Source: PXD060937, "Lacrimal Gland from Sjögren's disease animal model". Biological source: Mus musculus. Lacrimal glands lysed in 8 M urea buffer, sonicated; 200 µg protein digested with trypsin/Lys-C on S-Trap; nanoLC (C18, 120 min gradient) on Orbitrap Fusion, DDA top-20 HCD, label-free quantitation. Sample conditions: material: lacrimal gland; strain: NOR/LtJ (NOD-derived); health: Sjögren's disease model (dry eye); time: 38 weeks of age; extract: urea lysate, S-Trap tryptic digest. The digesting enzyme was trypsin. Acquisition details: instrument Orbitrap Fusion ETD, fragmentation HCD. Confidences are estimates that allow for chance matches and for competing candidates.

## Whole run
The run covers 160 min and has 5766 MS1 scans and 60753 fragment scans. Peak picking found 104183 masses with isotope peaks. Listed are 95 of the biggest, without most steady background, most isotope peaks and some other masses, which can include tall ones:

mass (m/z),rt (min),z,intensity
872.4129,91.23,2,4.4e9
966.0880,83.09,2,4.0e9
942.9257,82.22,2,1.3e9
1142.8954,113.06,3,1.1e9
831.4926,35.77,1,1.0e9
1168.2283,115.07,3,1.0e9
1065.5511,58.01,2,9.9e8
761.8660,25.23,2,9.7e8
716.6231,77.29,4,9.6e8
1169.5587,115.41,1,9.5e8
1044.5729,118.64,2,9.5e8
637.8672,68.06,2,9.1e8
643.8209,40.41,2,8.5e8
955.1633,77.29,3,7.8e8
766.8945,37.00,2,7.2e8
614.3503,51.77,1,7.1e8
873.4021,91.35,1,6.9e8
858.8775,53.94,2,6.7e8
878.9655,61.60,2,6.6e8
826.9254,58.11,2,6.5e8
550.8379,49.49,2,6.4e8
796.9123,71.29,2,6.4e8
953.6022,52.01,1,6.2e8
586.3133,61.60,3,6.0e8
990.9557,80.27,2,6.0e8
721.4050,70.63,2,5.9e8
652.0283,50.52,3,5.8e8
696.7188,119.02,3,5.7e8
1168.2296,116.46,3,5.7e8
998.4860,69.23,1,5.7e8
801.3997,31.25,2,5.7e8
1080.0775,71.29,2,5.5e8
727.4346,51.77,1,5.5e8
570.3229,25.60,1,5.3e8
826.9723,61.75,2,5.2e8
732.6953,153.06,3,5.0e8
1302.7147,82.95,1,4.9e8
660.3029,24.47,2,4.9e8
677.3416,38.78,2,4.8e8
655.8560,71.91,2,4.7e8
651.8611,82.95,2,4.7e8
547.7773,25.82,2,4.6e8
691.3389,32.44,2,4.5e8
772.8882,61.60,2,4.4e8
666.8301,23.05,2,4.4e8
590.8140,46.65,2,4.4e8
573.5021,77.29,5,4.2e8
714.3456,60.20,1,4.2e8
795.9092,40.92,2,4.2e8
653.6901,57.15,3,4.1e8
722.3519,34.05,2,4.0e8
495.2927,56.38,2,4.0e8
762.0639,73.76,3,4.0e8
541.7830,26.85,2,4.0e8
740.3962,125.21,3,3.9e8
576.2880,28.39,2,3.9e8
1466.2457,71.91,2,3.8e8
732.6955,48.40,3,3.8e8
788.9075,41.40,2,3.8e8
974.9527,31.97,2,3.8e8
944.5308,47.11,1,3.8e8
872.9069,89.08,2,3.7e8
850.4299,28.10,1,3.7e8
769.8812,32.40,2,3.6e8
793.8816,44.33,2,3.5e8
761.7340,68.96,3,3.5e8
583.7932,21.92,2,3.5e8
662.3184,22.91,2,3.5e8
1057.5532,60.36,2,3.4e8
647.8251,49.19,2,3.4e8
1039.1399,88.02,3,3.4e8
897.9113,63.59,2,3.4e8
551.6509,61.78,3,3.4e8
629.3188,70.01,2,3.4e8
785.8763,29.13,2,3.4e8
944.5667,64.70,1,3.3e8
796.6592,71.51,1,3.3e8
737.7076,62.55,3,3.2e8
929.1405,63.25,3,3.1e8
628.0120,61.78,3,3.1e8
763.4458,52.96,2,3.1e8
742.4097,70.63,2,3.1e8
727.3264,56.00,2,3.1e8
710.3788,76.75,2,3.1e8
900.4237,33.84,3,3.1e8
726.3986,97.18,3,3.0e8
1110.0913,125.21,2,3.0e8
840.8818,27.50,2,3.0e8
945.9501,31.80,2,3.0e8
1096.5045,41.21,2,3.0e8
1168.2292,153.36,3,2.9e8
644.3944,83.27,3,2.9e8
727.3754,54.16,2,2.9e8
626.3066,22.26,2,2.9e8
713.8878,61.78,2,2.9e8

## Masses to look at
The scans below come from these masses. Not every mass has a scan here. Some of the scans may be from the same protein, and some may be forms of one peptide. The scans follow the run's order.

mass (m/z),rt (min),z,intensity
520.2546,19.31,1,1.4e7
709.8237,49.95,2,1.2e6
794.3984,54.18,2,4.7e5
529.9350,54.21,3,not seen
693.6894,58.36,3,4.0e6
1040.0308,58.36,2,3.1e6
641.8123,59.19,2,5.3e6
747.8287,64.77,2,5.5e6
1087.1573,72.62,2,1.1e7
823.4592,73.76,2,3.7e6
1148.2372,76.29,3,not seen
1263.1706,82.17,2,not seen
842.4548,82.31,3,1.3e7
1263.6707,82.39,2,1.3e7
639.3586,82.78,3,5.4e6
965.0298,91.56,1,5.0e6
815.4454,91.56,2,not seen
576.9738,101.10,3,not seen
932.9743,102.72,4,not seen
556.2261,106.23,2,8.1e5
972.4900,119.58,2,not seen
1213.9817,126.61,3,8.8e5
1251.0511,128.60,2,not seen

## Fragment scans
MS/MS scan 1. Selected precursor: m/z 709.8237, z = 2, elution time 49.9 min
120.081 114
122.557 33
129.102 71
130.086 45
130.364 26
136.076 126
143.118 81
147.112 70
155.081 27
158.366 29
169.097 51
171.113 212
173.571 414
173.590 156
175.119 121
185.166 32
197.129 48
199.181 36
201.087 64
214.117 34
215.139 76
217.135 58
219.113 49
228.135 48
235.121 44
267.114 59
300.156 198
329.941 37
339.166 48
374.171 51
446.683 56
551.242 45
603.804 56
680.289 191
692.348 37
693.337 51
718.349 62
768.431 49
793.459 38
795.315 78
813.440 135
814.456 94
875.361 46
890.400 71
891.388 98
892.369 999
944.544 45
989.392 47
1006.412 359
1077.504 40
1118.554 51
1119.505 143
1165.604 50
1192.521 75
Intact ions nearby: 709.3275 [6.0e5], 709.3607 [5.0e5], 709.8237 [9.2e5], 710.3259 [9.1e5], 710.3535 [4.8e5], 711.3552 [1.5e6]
Suggested sequence: VAELNPDENC[+45.9877]IR (prob. 0.99)
Marked peaks: 892.37 [y_7], 1006.41 [y_8], 171.11 [b_2], 300.16 [b_3], 680.29 [y_5], 1119.51 [y_9], 175.12 [y_1], 143.12 [a_2], 795.32 [y_6], 201.09 [internal AE], 446.68 [y_7++], 228.14 [internal LN], 989.39 [y_8-NH3], 551.24 [y_4]

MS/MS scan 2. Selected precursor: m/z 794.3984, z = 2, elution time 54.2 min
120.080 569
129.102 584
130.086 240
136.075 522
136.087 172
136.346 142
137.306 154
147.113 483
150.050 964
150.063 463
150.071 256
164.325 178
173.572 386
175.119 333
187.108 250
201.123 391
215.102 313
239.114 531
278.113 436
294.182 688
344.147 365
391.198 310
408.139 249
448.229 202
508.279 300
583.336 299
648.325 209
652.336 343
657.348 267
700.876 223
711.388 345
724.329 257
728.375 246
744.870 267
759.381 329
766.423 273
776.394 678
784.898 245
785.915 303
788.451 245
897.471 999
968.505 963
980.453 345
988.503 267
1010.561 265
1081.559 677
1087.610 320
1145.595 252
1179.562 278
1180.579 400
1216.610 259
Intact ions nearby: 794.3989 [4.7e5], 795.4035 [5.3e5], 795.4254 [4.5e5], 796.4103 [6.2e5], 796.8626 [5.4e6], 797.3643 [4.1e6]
Suggested sequence: VDEYLAWQHTGLR (prob. 0.99)
Marked peaks: 897.47 [y_7], 968.51 [y_8], 136.08 [immonium Y], 344.15 [b_3], 711.39 [y_6], 175.12 [y_1], 215.10 [b_2], 583.34 [y_5], 744.87 [y_12++], 187.11 [a_2], 408.14 [internal DEY]

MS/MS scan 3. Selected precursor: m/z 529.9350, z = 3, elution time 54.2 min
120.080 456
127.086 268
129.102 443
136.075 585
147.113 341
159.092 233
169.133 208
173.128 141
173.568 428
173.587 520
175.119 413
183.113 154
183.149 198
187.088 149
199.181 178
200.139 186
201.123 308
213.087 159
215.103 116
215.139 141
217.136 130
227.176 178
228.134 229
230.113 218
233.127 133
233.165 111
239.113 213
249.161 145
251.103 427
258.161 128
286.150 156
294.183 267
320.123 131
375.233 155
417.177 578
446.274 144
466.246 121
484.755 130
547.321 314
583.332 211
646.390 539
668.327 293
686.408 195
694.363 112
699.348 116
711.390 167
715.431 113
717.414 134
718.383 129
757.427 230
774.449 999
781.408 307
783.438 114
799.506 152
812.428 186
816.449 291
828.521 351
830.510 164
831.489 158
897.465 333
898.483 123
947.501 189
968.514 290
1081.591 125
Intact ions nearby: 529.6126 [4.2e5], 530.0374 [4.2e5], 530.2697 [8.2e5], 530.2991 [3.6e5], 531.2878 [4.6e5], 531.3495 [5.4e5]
The same neutral mass as scan 2, in a different charge state and at about the same time. Shared peaks include that scan's b_2, y_1, y_5, y_6, y_7 and y_8.
Suggested sequence: VDEYLAWQHTGLR (prob. 0.99)
Marked peaks: 136.08 [immonium Y], 175.12 [y_1], 897.47 [y_7], 968.51 [y_8], 159.09 [immonium W], 583.33 [y_5], 711.39 [y_6], 446.27 [y_4], 484.76 [y_8++], 1081.59 [y_9], 215.10 [b_2], 694.36 [y_6-NH3]

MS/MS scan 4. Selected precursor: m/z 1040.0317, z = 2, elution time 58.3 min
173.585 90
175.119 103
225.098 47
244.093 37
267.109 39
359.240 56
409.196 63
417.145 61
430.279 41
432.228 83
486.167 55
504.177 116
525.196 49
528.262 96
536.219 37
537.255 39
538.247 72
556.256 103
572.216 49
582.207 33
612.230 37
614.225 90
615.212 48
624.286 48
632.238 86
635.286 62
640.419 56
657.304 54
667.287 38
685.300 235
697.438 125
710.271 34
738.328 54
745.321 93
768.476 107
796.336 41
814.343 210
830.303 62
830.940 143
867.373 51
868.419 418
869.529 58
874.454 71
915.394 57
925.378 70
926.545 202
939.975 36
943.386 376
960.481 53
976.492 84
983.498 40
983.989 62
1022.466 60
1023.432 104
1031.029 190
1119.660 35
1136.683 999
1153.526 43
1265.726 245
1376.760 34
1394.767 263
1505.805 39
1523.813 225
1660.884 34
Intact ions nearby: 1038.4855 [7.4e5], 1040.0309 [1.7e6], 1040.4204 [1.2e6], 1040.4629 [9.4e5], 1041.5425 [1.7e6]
Suggested sequence: ISMSHEEEPLGTAGPLALAR (prob. 0.99)
Marked peaks: 1136.68 [y_12], 943.39 [b_8], 1394.77 [y_14], 1265.73 [y_13], 685.30 [b_6], 1523.81 [y_15], 814.34 [b_7], 926.55 [y_10], 1031.03 [prec-H2O++], 830.94 [y_16++], 697.44 [y_7], 768.48 [y_8], 556.26 [b_5], 175.12 [y_1], 528.26 [a_5], 538.25 [b_5-H2O], 874.45 [y_17++], 925.38 [b_8-H2O], 869.53 [y_9], 915.39 [a_8], 640.42 [y_6], 359.24 [y_3], 657.30 [a_6], 525.20 [internal HEEE], 225.10 [internal SH], 1153.53 [b_10], 430.28 [y_4], 796.34 [b_7-H2O], 983.50 [y_19++], 267.11 [internal HE], 1505.81 [y_15-H2O], 667.29 [b_6-H2O], 939.98 [y_18++], 1119.66 [y_12-NH3], 1660.88 [y_16], 1376.76 [y_14-H2O]

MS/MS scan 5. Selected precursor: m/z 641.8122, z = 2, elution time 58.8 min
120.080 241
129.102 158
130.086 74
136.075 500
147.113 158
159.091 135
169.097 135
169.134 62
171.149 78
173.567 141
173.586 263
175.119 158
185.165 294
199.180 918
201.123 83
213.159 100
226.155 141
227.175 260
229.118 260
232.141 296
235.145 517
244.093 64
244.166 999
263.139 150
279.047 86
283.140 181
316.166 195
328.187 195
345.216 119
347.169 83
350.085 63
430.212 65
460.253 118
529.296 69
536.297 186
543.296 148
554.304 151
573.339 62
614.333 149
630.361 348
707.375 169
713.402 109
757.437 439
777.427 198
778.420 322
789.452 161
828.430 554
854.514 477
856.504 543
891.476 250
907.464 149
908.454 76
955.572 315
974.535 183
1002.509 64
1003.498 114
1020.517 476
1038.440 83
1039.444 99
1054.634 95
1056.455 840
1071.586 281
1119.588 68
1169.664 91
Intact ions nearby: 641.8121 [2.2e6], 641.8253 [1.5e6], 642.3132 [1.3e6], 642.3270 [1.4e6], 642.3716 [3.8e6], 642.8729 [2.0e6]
Suggested sequence: LIC[+45.9877]EATNFTPK (prob. 0.99)
Marked peaks: 244.17 [y_2], 199.18 [a_2], 1056.46 [y_9], 778.42 [y_7], 227.18 [b_2], 120.08 [immonium F], 328.19 [y_3-NH3], 707.38 [y_6], 147.11 [y_1], 129.10 [y_1-H2O], 907.46 [y_8], 226.16 [y_2-H2O], 345.22 [y_3], 1039.44 [b_9], 1038.44 [y_9-H2O], 130.09 [y_1-NH3], 350.09 [internal C[+45.9877]EA]

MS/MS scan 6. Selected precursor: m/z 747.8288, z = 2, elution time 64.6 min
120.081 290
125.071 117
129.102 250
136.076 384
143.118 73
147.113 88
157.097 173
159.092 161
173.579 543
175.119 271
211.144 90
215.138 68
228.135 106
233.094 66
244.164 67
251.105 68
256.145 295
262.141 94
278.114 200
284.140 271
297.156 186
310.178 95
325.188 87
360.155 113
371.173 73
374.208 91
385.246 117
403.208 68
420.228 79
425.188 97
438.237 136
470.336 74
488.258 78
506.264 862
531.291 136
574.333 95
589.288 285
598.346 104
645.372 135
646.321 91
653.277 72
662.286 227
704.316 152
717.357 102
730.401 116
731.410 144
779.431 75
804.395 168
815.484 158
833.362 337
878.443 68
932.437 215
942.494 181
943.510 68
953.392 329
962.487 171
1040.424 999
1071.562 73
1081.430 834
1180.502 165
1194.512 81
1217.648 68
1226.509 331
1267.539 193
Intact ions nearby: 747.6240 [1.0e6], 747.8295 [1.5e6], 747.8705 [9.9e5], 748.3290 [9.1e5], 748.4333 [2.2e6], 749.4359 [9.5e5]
Suggested sequence: GVASVC[+45.9877]VEDWNNR (prob. 0.99)
Marked peaks: 1081.43 [y_8], 833.36 [y_6], 589.29 [y_4], 175.12 [y_1], 129.10 [a_2], 932.44 [y_7], 1267.54 [y_10], 297.16 [b_4-H2O], 157.10 [b_2], 1180.50 [y_9], 159.09 [immonium W], 704.32 [y_5], 228.14 [b_3], 403.21 [y_3]
Looks chimeric with: GLPWSC[+45.9877]SADEVQR (2+, m/z 747.33): 531.29 [y_4], 646.32 [y_5], 717.36 [y_6], 804.40 [y_7], 953.39 [y_8], 1040.42 [y_9], 1226.51 [y_10]

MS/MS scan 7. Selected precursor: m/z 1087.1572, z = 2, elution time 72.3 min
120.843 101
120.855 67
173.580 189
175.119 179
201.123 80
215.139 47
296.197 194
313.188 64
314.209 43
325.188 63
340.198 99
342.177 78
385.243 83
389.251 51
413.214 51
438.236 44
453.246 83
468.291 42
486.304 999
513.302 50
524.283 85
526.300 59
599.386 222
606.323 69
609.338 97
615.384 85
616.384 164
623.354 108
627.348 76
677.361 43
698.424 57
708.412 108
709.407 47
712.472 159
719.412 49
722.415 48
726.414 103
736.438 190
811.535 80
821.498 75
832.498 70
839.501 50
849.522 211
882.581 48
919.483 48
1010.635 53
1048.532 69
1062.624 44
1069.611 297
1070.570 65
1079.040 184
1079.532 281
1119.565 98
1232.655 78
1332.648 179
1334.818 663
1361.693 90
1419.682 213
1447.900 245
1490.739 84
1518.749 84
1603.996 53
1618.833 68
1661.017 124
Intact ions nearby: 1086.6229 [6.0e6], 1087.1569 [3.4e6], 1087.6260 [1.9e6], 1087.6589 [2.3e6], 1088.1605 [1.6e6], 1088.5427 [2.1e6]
Suggested sequence: SLIATILYLITSIVVLVEGR (prob. 0.30)
Marked peaks: 599.39 [b_6], 296.20 [b_3-H2O], 175.12 [y_1], 712.47 [b_7], 385.24 [b_4], 201.12 [b_2], 314.21 [b_3], 468.29 [b_5-H2O]
Looks chimeric with: QADLEKEELAEELASSLSGR (2+, m/z 1088.04): 606.32 [y_6], 677.36 [y_7], 919.48 [y_9], 1048.53 [y_10], 1119.57 [y_11], 1232.66 [y_12], 1361.69 [y_13], 1490.74 [y_14], 1618.83 [y_15]

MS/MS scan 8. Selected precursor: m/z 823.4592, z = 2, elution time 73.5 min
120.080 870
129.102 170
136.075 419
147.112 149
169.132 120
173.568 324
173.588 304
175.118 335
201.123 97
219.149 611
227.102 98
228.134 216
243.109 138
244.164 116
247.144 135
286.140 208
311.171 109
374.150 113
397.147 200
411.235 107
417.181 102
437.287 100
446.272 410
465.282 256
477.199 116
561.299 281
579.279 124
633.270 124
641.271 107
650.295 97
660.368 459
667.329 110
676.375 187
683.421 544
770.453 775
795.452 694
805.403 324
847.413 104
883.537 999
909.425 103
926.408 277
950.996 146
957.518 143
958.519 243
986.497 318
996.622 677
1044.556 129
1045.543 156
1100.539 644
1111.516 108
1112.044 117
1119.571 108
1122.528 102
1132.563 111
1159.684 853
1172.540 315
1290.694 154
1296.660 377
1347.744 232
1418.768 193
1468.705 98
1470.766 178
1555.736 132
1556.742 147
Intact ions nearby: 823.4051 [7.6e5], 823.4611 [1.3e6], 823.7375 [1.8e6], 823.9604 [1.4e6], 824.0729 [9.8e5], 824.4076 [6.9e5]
Suggested sequence: INAGMYILSPAVLQR (prob. 0.99)
Marked peaks: 883.54 [y_8], 1159.68 [y_10], 770.45 [y_7], 996.62 [y_9], 683.42 [y_6], 136.08 [immonium Y], 175.12 [y_1], 1347.74 [y_12], 228.13 [b_2], 1418.77 [y_13], 243.11 [internal NAG], 633.27 [b_6-NH3], 374.15 [internal NAGM], 650.30 [b_6]
Looks chimeric with: FVDGLMIHSGDPVNYYVDTAVR (3+, m/z 823.40): 247.14 [b_2], 446.27 [y_4], 561.30 [y_5], 660.37 [y_6], 986.50 [y_8], 1100.54 [y_9], 1172.54 [b_11], 1296.66 [y_11], 1468.71 [y_13], 1555.74 [y_14]

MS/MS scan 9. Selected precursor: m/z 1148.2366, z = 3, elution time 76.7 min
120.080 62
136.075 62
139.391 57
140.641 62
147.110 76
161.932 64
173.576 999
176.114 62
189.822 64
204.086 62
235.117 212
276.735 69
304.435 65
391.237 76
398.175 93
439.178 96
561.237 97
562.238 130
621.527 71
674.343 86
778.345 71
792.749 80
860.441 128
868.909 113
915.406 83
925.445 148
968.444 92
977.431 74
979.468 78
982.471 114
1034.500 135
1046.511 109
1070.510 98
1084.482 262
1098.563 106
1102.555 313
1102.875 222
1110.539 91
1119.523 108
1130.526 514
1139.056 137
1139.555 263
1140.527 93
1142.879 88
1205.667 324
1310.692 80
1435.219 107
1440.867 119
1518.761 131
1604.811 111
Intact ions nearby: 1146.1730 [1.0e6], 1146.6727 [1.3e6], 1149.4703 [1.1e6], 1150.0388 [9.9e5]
Suggested sequence: unassigned

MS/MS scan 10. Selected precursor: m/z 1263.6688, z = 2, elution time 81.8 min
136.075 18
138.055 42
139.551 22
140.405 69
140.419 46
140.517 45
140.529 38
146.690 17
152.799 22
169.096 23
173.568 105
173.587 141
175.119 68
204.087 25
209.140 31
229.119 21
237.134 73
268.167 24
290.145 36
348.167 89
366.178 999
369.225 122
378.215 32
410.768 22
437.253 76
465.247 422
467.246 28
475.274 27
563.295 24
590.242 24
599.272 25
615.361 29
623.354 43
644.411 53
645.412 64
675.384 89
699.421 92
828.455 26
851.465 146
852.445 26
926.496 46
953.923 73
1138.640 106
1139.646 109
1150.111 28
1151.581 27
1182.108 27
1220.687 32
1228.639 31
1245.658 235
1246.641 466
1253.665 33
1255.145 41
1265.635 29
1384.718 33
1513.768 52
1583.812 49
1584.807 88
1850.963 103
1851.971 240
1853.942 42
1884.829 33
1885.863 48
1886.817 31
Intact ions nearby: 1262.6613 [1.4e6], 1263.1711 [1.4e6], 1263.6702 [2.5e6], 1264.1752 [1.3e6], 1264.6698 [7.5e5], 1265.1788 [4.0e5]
Suggested sequence: DLHVPIPAVAEMN[+0.9840]PNVNVFVPPR (prob. 0.55); or DLHVPIPAVAEMNPNVNVFVPPR at M+1 (prob. 0.10); or DLHVPIPAVAEMNPN[+0.9840]VNVFVPPR (prob. 0.05); or DLHVPIPAVAEMNPNVN[+0.9840]VFVPPR (prob. 0.05)
Marked peaks (top candidate): 366.18 [b_3], 465.25 [b_4], 369.23 [y_3], 1139.65 [y_10 M+1], 1138.64 [y_10], 675.38 [b_6], 348.17 [b_3-H2O], 1584.81 [y_14], 437.25 [a_4], 237.13 [internal HV], 175.12 [y_1], 1513.77 [y_13], 1255.15 [prec-NH3++], 1253.67 [y_11], 1384.72 [y_12], 209.14 [internal HV-CO], 615.36 [y_5], 268.17 [internal PAV], 169.10 [internal PA], 229.12 [b_2]

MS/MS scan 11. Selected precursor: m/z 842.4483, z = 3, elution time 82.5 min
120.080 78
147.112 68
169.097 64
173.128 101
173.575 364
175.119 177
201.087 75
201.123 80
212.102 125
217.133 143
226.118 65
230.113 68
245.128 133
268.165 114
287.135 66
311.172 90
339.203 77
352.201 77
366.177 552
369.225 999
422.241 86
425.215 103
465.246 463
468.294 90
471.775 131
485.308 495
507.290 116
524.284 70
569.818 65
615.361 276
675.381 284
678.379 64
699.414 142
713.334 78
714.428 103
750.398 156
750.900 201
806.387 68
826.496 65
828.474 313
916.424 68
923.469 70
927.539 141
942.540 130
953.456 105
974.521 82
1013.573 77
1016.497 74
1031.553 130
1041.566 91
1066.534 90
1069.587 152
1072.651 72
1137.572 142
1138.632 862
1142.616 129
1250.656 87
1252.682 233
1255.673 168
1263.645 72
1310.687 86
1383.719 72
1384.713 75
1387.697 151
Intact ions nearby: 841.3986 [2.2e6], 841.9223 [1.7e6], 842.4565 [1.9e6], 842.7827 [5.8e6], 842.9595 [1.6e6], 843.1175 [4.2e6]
Suggested sequence: DLHVPIPAVAEMNPNVNVFVPPR (prob. 0.99)
Marked peaks: 369.23 [y_3], 1138.63 [y_10], 366.18 [b_3], 465.25 [b_4], 828.47 [y_7], 675.38 [b_6], 615.36 [y_5], 1252.68 [y_11], 175.12 [y_1], 1387.70 [b_13], 927.54 [y_8], 471.78 [b_9++], 942.54 [b_9], 1142.62 [b_11], 212.10 [internal NP], 507.29 [b_10++], 268.17 [internal PAV], 714.43 [y_6], 425.22 [internal NPNV], 468.29 [y_4], 311.17 [internal PNV], 422.24 [b_8++], 201.12 [a_2], 120.08 [immonium F], 339.20 [internal PAVA], 1013.57 [b_10], 352.20 [y_3-NH3], 201.09 [internal AE], 1384.71 [y_12 M+1], 1383.72 [y_12], 524.28 [internal PNVNV], 569.82 [y_10++], 169.10 [internal PA]

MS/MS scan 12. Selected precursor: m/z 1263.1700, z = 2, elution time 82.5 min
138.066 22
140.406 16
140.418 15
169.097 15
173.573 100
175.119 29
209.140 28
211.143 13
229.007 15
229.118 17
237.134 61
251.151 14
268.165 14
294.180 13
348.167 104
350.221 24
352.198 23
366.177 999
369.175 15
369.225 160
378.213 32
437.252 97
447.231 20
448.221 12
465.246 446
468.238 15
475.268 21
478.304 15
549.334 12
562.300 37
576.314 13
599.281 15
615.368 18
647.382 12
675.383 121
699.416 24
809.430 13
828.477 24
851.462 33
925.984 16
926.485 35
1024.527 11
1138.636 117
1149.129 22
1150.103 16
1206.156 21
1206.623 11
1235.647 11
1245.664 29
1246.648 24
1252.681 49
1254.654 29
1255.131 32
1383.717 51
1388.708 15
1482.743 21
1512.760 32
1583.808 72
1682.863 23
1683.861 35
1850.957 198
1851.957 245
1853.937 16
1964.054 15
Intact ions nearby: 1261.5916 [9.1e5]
Same neutral mass as scan 11, in a different charge state and at about the same time. Shared peaks include scan 11's b_6, y_1, y_3, y_5, y_7, y_10, y_11 and y_12.
Suggested sequence: DLHVPIPAVAEMNPNVNVFVPPR (prob. 0.99)
Marked peaks: 366.18 [b_3], 465.25 [b_4], 1851.96 [y_17 M+1], 1850.96 [y_17], 369.23 [y_3], 675.38 [b_6], 1138.64 [y_10], 348.17 [b_3-H2O], 437.25 [a_4], 1583.81 [y_14], 237.13 [internal HV], 1383.72 [y_12], 1252.68 [y_11], 562.30 [b_5], 1683.86 [y_15 M+1], 1512.76 [y_13], 1254.65 [prec-NH3++], 175.12 [y_1], 209.14 [internal HV-CO], 350.22 [internal LHV], 828.48 [y_7], 1682.86 [y_15], 352.20 [y_3-NH3], 1149.13 [y_21++], 447.23 [b_4-H2O], 615.37 [y_5], 229.12 [b_2], 925.98 [y_17++], 478.30 [internal PIPAV], 1964.05 [y_18], 169.10 [internal PA], 268.17 [internal PAV], 251.15 [internal LH], 211.14 [internal PI], 294.18 [internal VPP], 1235.65 [y_11-NH3]

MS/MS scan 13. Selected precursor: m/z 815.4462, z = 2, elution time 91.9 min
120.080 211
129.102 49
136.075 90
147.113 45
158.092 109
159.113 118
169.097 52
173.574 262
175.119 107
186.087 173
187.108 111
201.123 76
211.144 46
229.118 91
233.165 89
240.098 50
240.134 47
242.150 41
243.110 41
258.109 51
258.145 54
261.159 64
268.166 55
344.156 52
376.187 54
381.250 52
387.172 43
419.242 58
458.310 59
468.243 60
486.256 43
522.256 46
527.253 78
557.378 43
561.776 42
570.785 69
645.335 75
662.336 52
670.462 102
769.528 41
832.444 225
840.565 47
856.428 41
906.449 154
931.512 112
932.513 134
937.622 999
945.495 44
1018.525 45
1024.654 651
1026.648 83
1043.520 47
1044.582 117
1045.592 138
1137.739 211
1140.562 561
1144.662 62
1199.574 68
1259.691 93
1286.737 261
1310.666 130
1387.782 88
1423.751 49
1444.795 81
Suggested sequence: NAGTC[+45.9877]LSPAVIVGLLR (prob. 0.99)
Marked peaks: 937.62 [y_9], 1024.65 [y_10], 1286.74 [y_12], 1137.74 [y_11], 186.09 [b_2], 158.09 [a_2], 175.12 [y_1], 670.46 [y_6], 1387.78 [y_13], 1444.80 [y_14], 201.12 [internal LS], 458.31 [y_4], 268.17 [internal PAV], 344.16 [b_4], 381.25 [internal PAVI], 169.10 [internal PA], 840.57 [y_8], 557.38 [y_5], 243.11 [b_3], 769.53 [y_7]

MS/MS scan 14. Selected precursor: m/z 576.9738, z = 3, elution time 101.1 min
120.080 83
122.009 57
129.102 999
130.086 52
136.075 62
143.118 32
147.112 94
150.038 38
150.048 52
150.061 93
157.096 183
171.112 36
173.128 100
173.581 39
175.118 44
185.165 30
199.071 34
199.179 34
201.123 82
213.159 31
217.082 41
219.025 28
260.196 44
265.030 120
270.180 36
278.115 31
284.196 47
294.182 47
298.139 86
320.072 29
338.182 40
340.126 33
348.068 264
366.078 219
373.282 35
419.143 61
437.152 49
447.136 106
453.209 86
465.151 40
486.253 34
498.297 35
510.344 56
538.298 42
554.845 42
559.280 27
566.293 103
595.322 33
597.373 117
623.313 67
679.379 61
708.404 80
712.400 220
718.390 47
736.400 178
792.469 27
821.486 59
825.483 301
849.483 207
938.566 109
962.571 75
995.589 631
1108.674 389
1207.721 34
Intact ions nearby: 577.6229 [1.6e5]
Suggested sequence: GVC[+45.9877]DTVLGLLDSHLIK (prob. 0.99)
Marked peaks: 129.10 [a_2], 995.59 [y_9], 1108.67 [y_10], 825.48 [y_7], 348.07 [internal C[+45.9877]DT-H2O], 712.40 [y_6], 366.08 [internal C[+45.9877]DT], 157.10 [b_2], 265.03 [internal C[+45.9877]D], 597.37 [y_5], 938.57 [y_8], 173.13 [internal TV-CO], 147.11 [y_1], 453.21 [internal LDSH], 201.12 [internal TV], 510.34 [y_4], 130.09 [y_1-NH3], 284.20 [internal LGL], 260.20 [y_2], 554.85 [y_10++], 217.08 [internal DT], 465.15 [internal VC[+45.9877]DT], 338.18 [internal SHL], 270.18 [internal VLG], 171.11 [internal LG], 373.28 [y_3], 498.30 [y_9++], 199.07 [internal DT-H2O], 340.13 [internal DSH], 143.12 [internal LG-CO], 213.16 [internal VL], 185.17 [internal VL-CO]

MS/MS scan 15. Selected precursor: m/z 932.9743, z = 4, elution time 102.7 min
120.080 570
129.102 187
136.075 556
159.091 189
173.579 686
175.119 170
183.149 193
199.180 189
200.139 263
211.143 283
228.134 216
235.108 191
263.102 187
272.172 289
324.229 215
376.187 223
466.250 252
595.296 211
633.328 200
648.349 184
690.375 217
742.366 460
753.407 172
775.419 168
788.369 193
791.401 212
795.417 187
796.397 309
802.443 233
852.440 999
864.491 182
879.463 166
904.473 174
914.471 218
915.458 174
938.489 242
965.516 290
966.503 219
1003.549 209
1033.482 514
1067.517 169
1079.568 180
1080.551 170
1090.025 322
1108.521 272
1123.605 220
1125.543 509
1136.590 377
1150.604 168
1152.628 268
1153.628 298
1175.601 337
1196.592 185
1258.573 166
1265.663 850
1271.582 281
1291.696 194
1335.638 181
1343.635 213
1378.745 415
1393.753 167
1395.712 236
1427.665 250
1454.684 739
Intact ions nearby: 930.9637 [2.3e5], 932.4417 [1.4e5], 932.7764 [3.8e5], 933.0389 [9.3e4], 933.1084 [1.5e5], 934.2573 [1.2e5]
Suggested sequence: DFLVGPHISLADLVAITELMHPVGGGC[+45.9877]PVFEGHPR at M+2 (prob. 0.99)
Marked peaks: 1265.66 [b_12], 1454.68 [y_14], 120.08 [immonium F], 1033.48 [y_19++], 1125.54 [y_21++], 742.37 [y_6], 1378.75 [b_13], 1090.03 [y_20++], 272.17 [y_2], 466.25 [y_4], 938.49 [y_8], 376.19 [b_3], 966.50 [b_9], 595.30 [y_5], 633.33 [b_12++], 235.11 [a_2], 263.10 [b_2], 1079.57 [b_10], 175.12 [y_1], 1150.60 [b_11], 879.46 [b_8]

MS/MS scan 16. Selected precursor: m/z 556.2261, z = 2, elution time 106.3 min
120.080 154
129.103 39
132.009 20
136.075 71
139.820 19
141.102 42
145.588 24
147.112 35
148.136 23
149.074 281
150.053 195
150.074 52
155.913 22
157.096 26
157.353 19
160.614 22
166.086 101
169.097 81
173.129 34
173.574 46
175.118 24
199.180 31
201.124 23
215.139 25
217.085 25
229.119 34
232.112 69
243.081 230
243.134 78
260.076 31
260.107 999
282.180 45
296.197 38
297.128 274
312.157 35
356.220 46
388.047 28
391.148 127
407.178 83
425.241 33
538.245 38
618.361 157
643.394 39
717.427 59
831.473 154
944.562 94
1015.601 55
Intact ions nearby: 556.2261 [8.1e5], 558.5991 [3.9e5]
Suggested sequence: no peptide assigned

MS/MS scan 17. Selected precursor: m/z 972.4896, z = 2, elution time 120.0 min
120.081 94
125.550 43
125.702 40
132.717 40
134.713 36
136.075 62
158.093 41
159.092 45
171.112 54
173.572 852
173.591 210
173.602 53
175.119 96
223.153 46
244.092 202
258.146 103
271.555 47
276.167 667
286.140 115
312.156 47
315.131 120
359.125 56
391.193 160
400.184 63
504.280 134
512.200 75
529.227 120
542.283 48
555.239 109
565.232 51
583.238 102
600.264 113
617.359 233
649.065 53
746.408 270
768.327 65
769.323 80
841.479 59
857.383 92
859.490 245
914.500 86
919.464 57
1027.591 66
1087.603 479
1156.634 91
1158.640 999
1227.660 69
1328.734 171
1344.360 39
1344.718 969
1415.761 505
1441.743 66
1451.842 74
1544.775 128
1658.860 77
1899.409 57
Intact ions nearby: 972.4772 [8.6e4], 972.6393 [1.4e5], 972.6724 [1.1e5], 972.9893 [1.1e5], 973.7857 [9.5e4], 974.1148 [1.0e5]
Suggested sequence: DGLNEAWADLLELIDTR (prob. 0.99)
Marked peaks: 1158.64 [y_10], 1344.72 [y_11], 276.17 [y_2], 1415.76 [y_12], 1087.60 [y_9], 746.41 [y_6], 859.49 [y_7], 617.36 [y_5], 244.09 [internal NE], 391.19 [y_3], 504.28 [y_4], 315.13 [internal NEA], 529.23 [b_5], 286.14 [b_3], 600.26 [b_6], 258.15 [a_3], 583.24 [b_6-NH3], 175.12 [y_1], 857.38 [b_8], 769.32 [b_7-NH3], 1658.86 [y_14], 512.20 [b_5-NH3], 768.33 [b_7-H2O], 400.18 [b_4], 841.48 [y_7-H2O], 171.11 [internal GL], 159.09 [immonium W], 158.09 [y_1-NH3]

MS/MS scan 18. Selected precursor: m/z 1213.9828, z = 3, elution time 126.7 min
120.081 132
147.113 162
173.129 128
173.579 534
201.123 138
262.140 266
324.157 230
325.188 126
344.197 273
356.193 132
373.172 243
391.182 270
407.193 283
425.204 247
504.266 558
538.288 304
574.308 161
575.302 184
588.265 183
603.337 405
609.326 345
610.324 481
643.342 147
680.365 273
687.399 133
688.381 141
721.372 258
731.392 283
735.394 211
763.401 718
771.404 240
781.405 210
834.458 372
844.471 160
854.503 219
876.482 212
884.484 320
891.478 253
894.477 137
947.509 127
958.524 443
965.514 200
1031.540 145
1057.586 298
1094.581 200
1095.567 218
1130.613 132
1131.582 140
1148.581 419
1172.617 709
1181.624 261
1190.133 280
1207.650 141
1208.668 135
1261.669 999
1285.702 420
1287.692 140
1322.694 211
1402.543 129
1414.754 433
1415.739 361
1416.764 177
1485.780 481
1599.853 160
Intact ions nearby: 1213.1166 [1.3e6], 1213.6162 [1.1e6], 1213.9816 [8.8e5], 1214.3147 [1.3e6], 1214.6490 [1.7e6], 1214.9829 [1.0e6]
Suggested sequence: VMFPVFLGEQIPPETLAATLAELDVNLQVLEDK (prob. 0.99)
Marked peaks: 1261.67 [b_11], 1172.62 [y_10], 504.27 [y_4], 1485.78 [y_13], 958.52 [y_8], 1414.75 [y_12], 1285.70 [y_11], 1148.58 [b_10], 603.34 [y_5], 834.46 [b_7], 609.33 [internal PPETLA], 538.29 [internal PPETL], 1057.59 [y_9], 731.39 [y_6], 1190.13 [y_22++], 344.20 [internal FPV], 391.18 [y_3], 262.14 [y_2], 1181.62 [y_22-NH3++], 721.37 [b_6], 891.48 [b_8], 425.20 [internal PPET], 373.17 [y_3-H2O], 324.16 [internal PPE], 147.11 [y_1], 574.31 [b_5], 844.47 [y_7], 643.34 [internal PVFLGE], 120.08 [immonium F], 356.19 [internal NLQ]

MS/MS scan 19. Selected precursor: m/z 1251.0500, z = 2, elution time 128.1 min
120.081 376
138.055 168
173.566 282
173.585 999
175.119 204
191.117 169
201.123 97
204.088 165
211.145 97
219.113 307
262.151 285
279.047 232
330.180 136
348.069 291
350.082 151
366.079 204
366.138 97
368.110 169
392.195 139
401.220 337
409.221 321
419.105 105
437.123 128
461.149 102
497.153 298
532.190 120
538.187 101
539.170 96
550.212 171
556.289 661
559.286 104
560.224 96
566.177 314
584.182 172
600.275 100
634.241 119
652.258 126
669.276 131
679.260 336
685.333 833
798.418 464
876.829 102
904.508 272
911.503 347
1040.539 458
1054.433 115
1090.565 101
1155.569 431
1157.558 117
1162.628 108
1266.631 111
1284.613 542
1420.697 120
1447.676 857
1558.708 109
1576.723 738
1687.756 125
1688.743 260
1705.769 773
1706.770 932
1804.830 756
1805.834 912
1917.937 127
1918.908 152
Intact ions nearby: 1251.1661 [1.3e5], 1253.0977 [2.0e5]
Suggested sequence: FAC[+45.9877]ESIVEEYEDELIEFFSR (prob. 0.99)
Marked peaks: 1706.77 [y_13 M+1], 1805.83 [y_14 M+1], 1447.68 [y_11], 685.33 [y_5], 1705.77 [y_13], 1804.83 [y_14], 1576.72 [y_12], 556.29 [y_4], 1284.61 [y_10], 798.42 [y_6], 1040.54 [y_8], 1155.57 [y_9], 120.08 [immonium F], 911.50 [y_7], 679.26 [b_6-H2O], 409.22 [y_3], 566.18 [b_5-H2O], 219.11 [b_2], 497.15 [b_4], 348.07 [internal C[+45.9877]ES-H2O], 262.15 [y_2], 1688.74 [y_13-NH3], 279.05 [internal C[+45.9877]E], 366.08 [internal C[+45.9877]ES], 175.12 [y_1], 584.18 [b_5], 368.11 [b_3], 191.12 [a_2], 350.08 [internal AC[+45.9877]E], 392.20 [y_3-NH3], 1687.76 [y_13-H2O], 1054.43 [b_9], 1558.71 [y_12-H2O], 201.12 [internal SI]

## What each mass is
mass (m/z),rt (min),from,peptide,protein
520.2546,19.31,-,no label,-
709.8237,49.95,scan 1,VAELNPDENC[+45.9877]IR,Sqor
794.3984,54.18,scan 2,VDEYLAWQHTGLR,Gstt1
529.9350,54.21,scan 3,VDEYLAWQHTGLR,Gstt1
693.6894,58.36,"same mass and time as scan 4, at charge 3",ISMSHEEEPLGTAGPLALAR,Gmppb
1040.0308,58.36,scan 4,ISMSHEEEPLGTAGPLALAR,Gmppb
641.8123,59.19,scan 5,LIC[+45.9877]EATNFTPK,Ighm
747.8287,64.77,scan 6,GVASVC[+45.9877]VEDWNNR,Ighm
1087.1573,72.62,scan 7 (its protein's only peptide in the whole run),SLIATILYLITSIVVLVEGR (only a guess),"Plp2, if the peptide is right (rests on one peptide)"
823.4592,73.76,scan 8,INAGMYILSPAVLQR,Gmppb
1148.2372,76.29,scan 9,no label,-
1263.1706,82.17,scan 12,DLHVPIPAVAEMNPNVNVFVPPR,Ighm
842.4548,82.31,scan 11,DLHVPIPAVAEMNPNVNVFVPPR,Ighm
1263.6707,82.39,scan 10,DLHVPIPAVAEMN[+0.9840]PNVNVFVPPR (uncertain),"Ighm, if the peptide is right"
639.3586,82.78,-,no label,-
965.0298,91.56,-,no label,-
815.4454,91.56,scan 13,NAGTC[+45.9877]LSPAVIVGLLR,Phgdh
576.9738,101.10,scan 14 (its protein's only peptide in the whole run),GVC[+45.9877]DTVLGLLDSHLIK,Sfn (rests on one peptide)
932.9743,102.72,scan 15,DFLVGPHISLADLVAITELMHPVGGGC[+45.9877]PVFEGHPR at M+2,Gstt1
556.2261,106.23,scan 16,no label,-
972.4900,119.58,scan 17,DGLNEAWADLLELIDTR,Sptbn1
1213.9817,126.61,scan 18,VMFPVFLGEQIPPETLAATLAELDVNLQVLEDK,Gstt1
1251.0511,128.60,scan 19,FAC[+45.9877]ESIVEEYEDELIEFFSR,Cnpy2

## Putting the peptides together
- Scans 2, 3, 15 and 18: 3 peptides of Glutathione S-transferase theta-1 (Gstt1, Q64471). These scans cover residues 95-107, 118-150 and 156-190 of its 240 residues.
- Scans 4 and 8: 2 peptides of Mannose-1-phosphate guanylyltransferase catalytic subunit beta (Gmppb, Q8BTZ7). These scans cover residues 75-94 and 171-185 of its 360 residues.
- Scans 5, 6, 11 and 12: 3 peptides of Immunoglobulin heavy constant mu (Ighm, P01872). These scans cover residues 98-120, 133-143 and 287-299 of its 454 residues. Scan 10 may belong here too.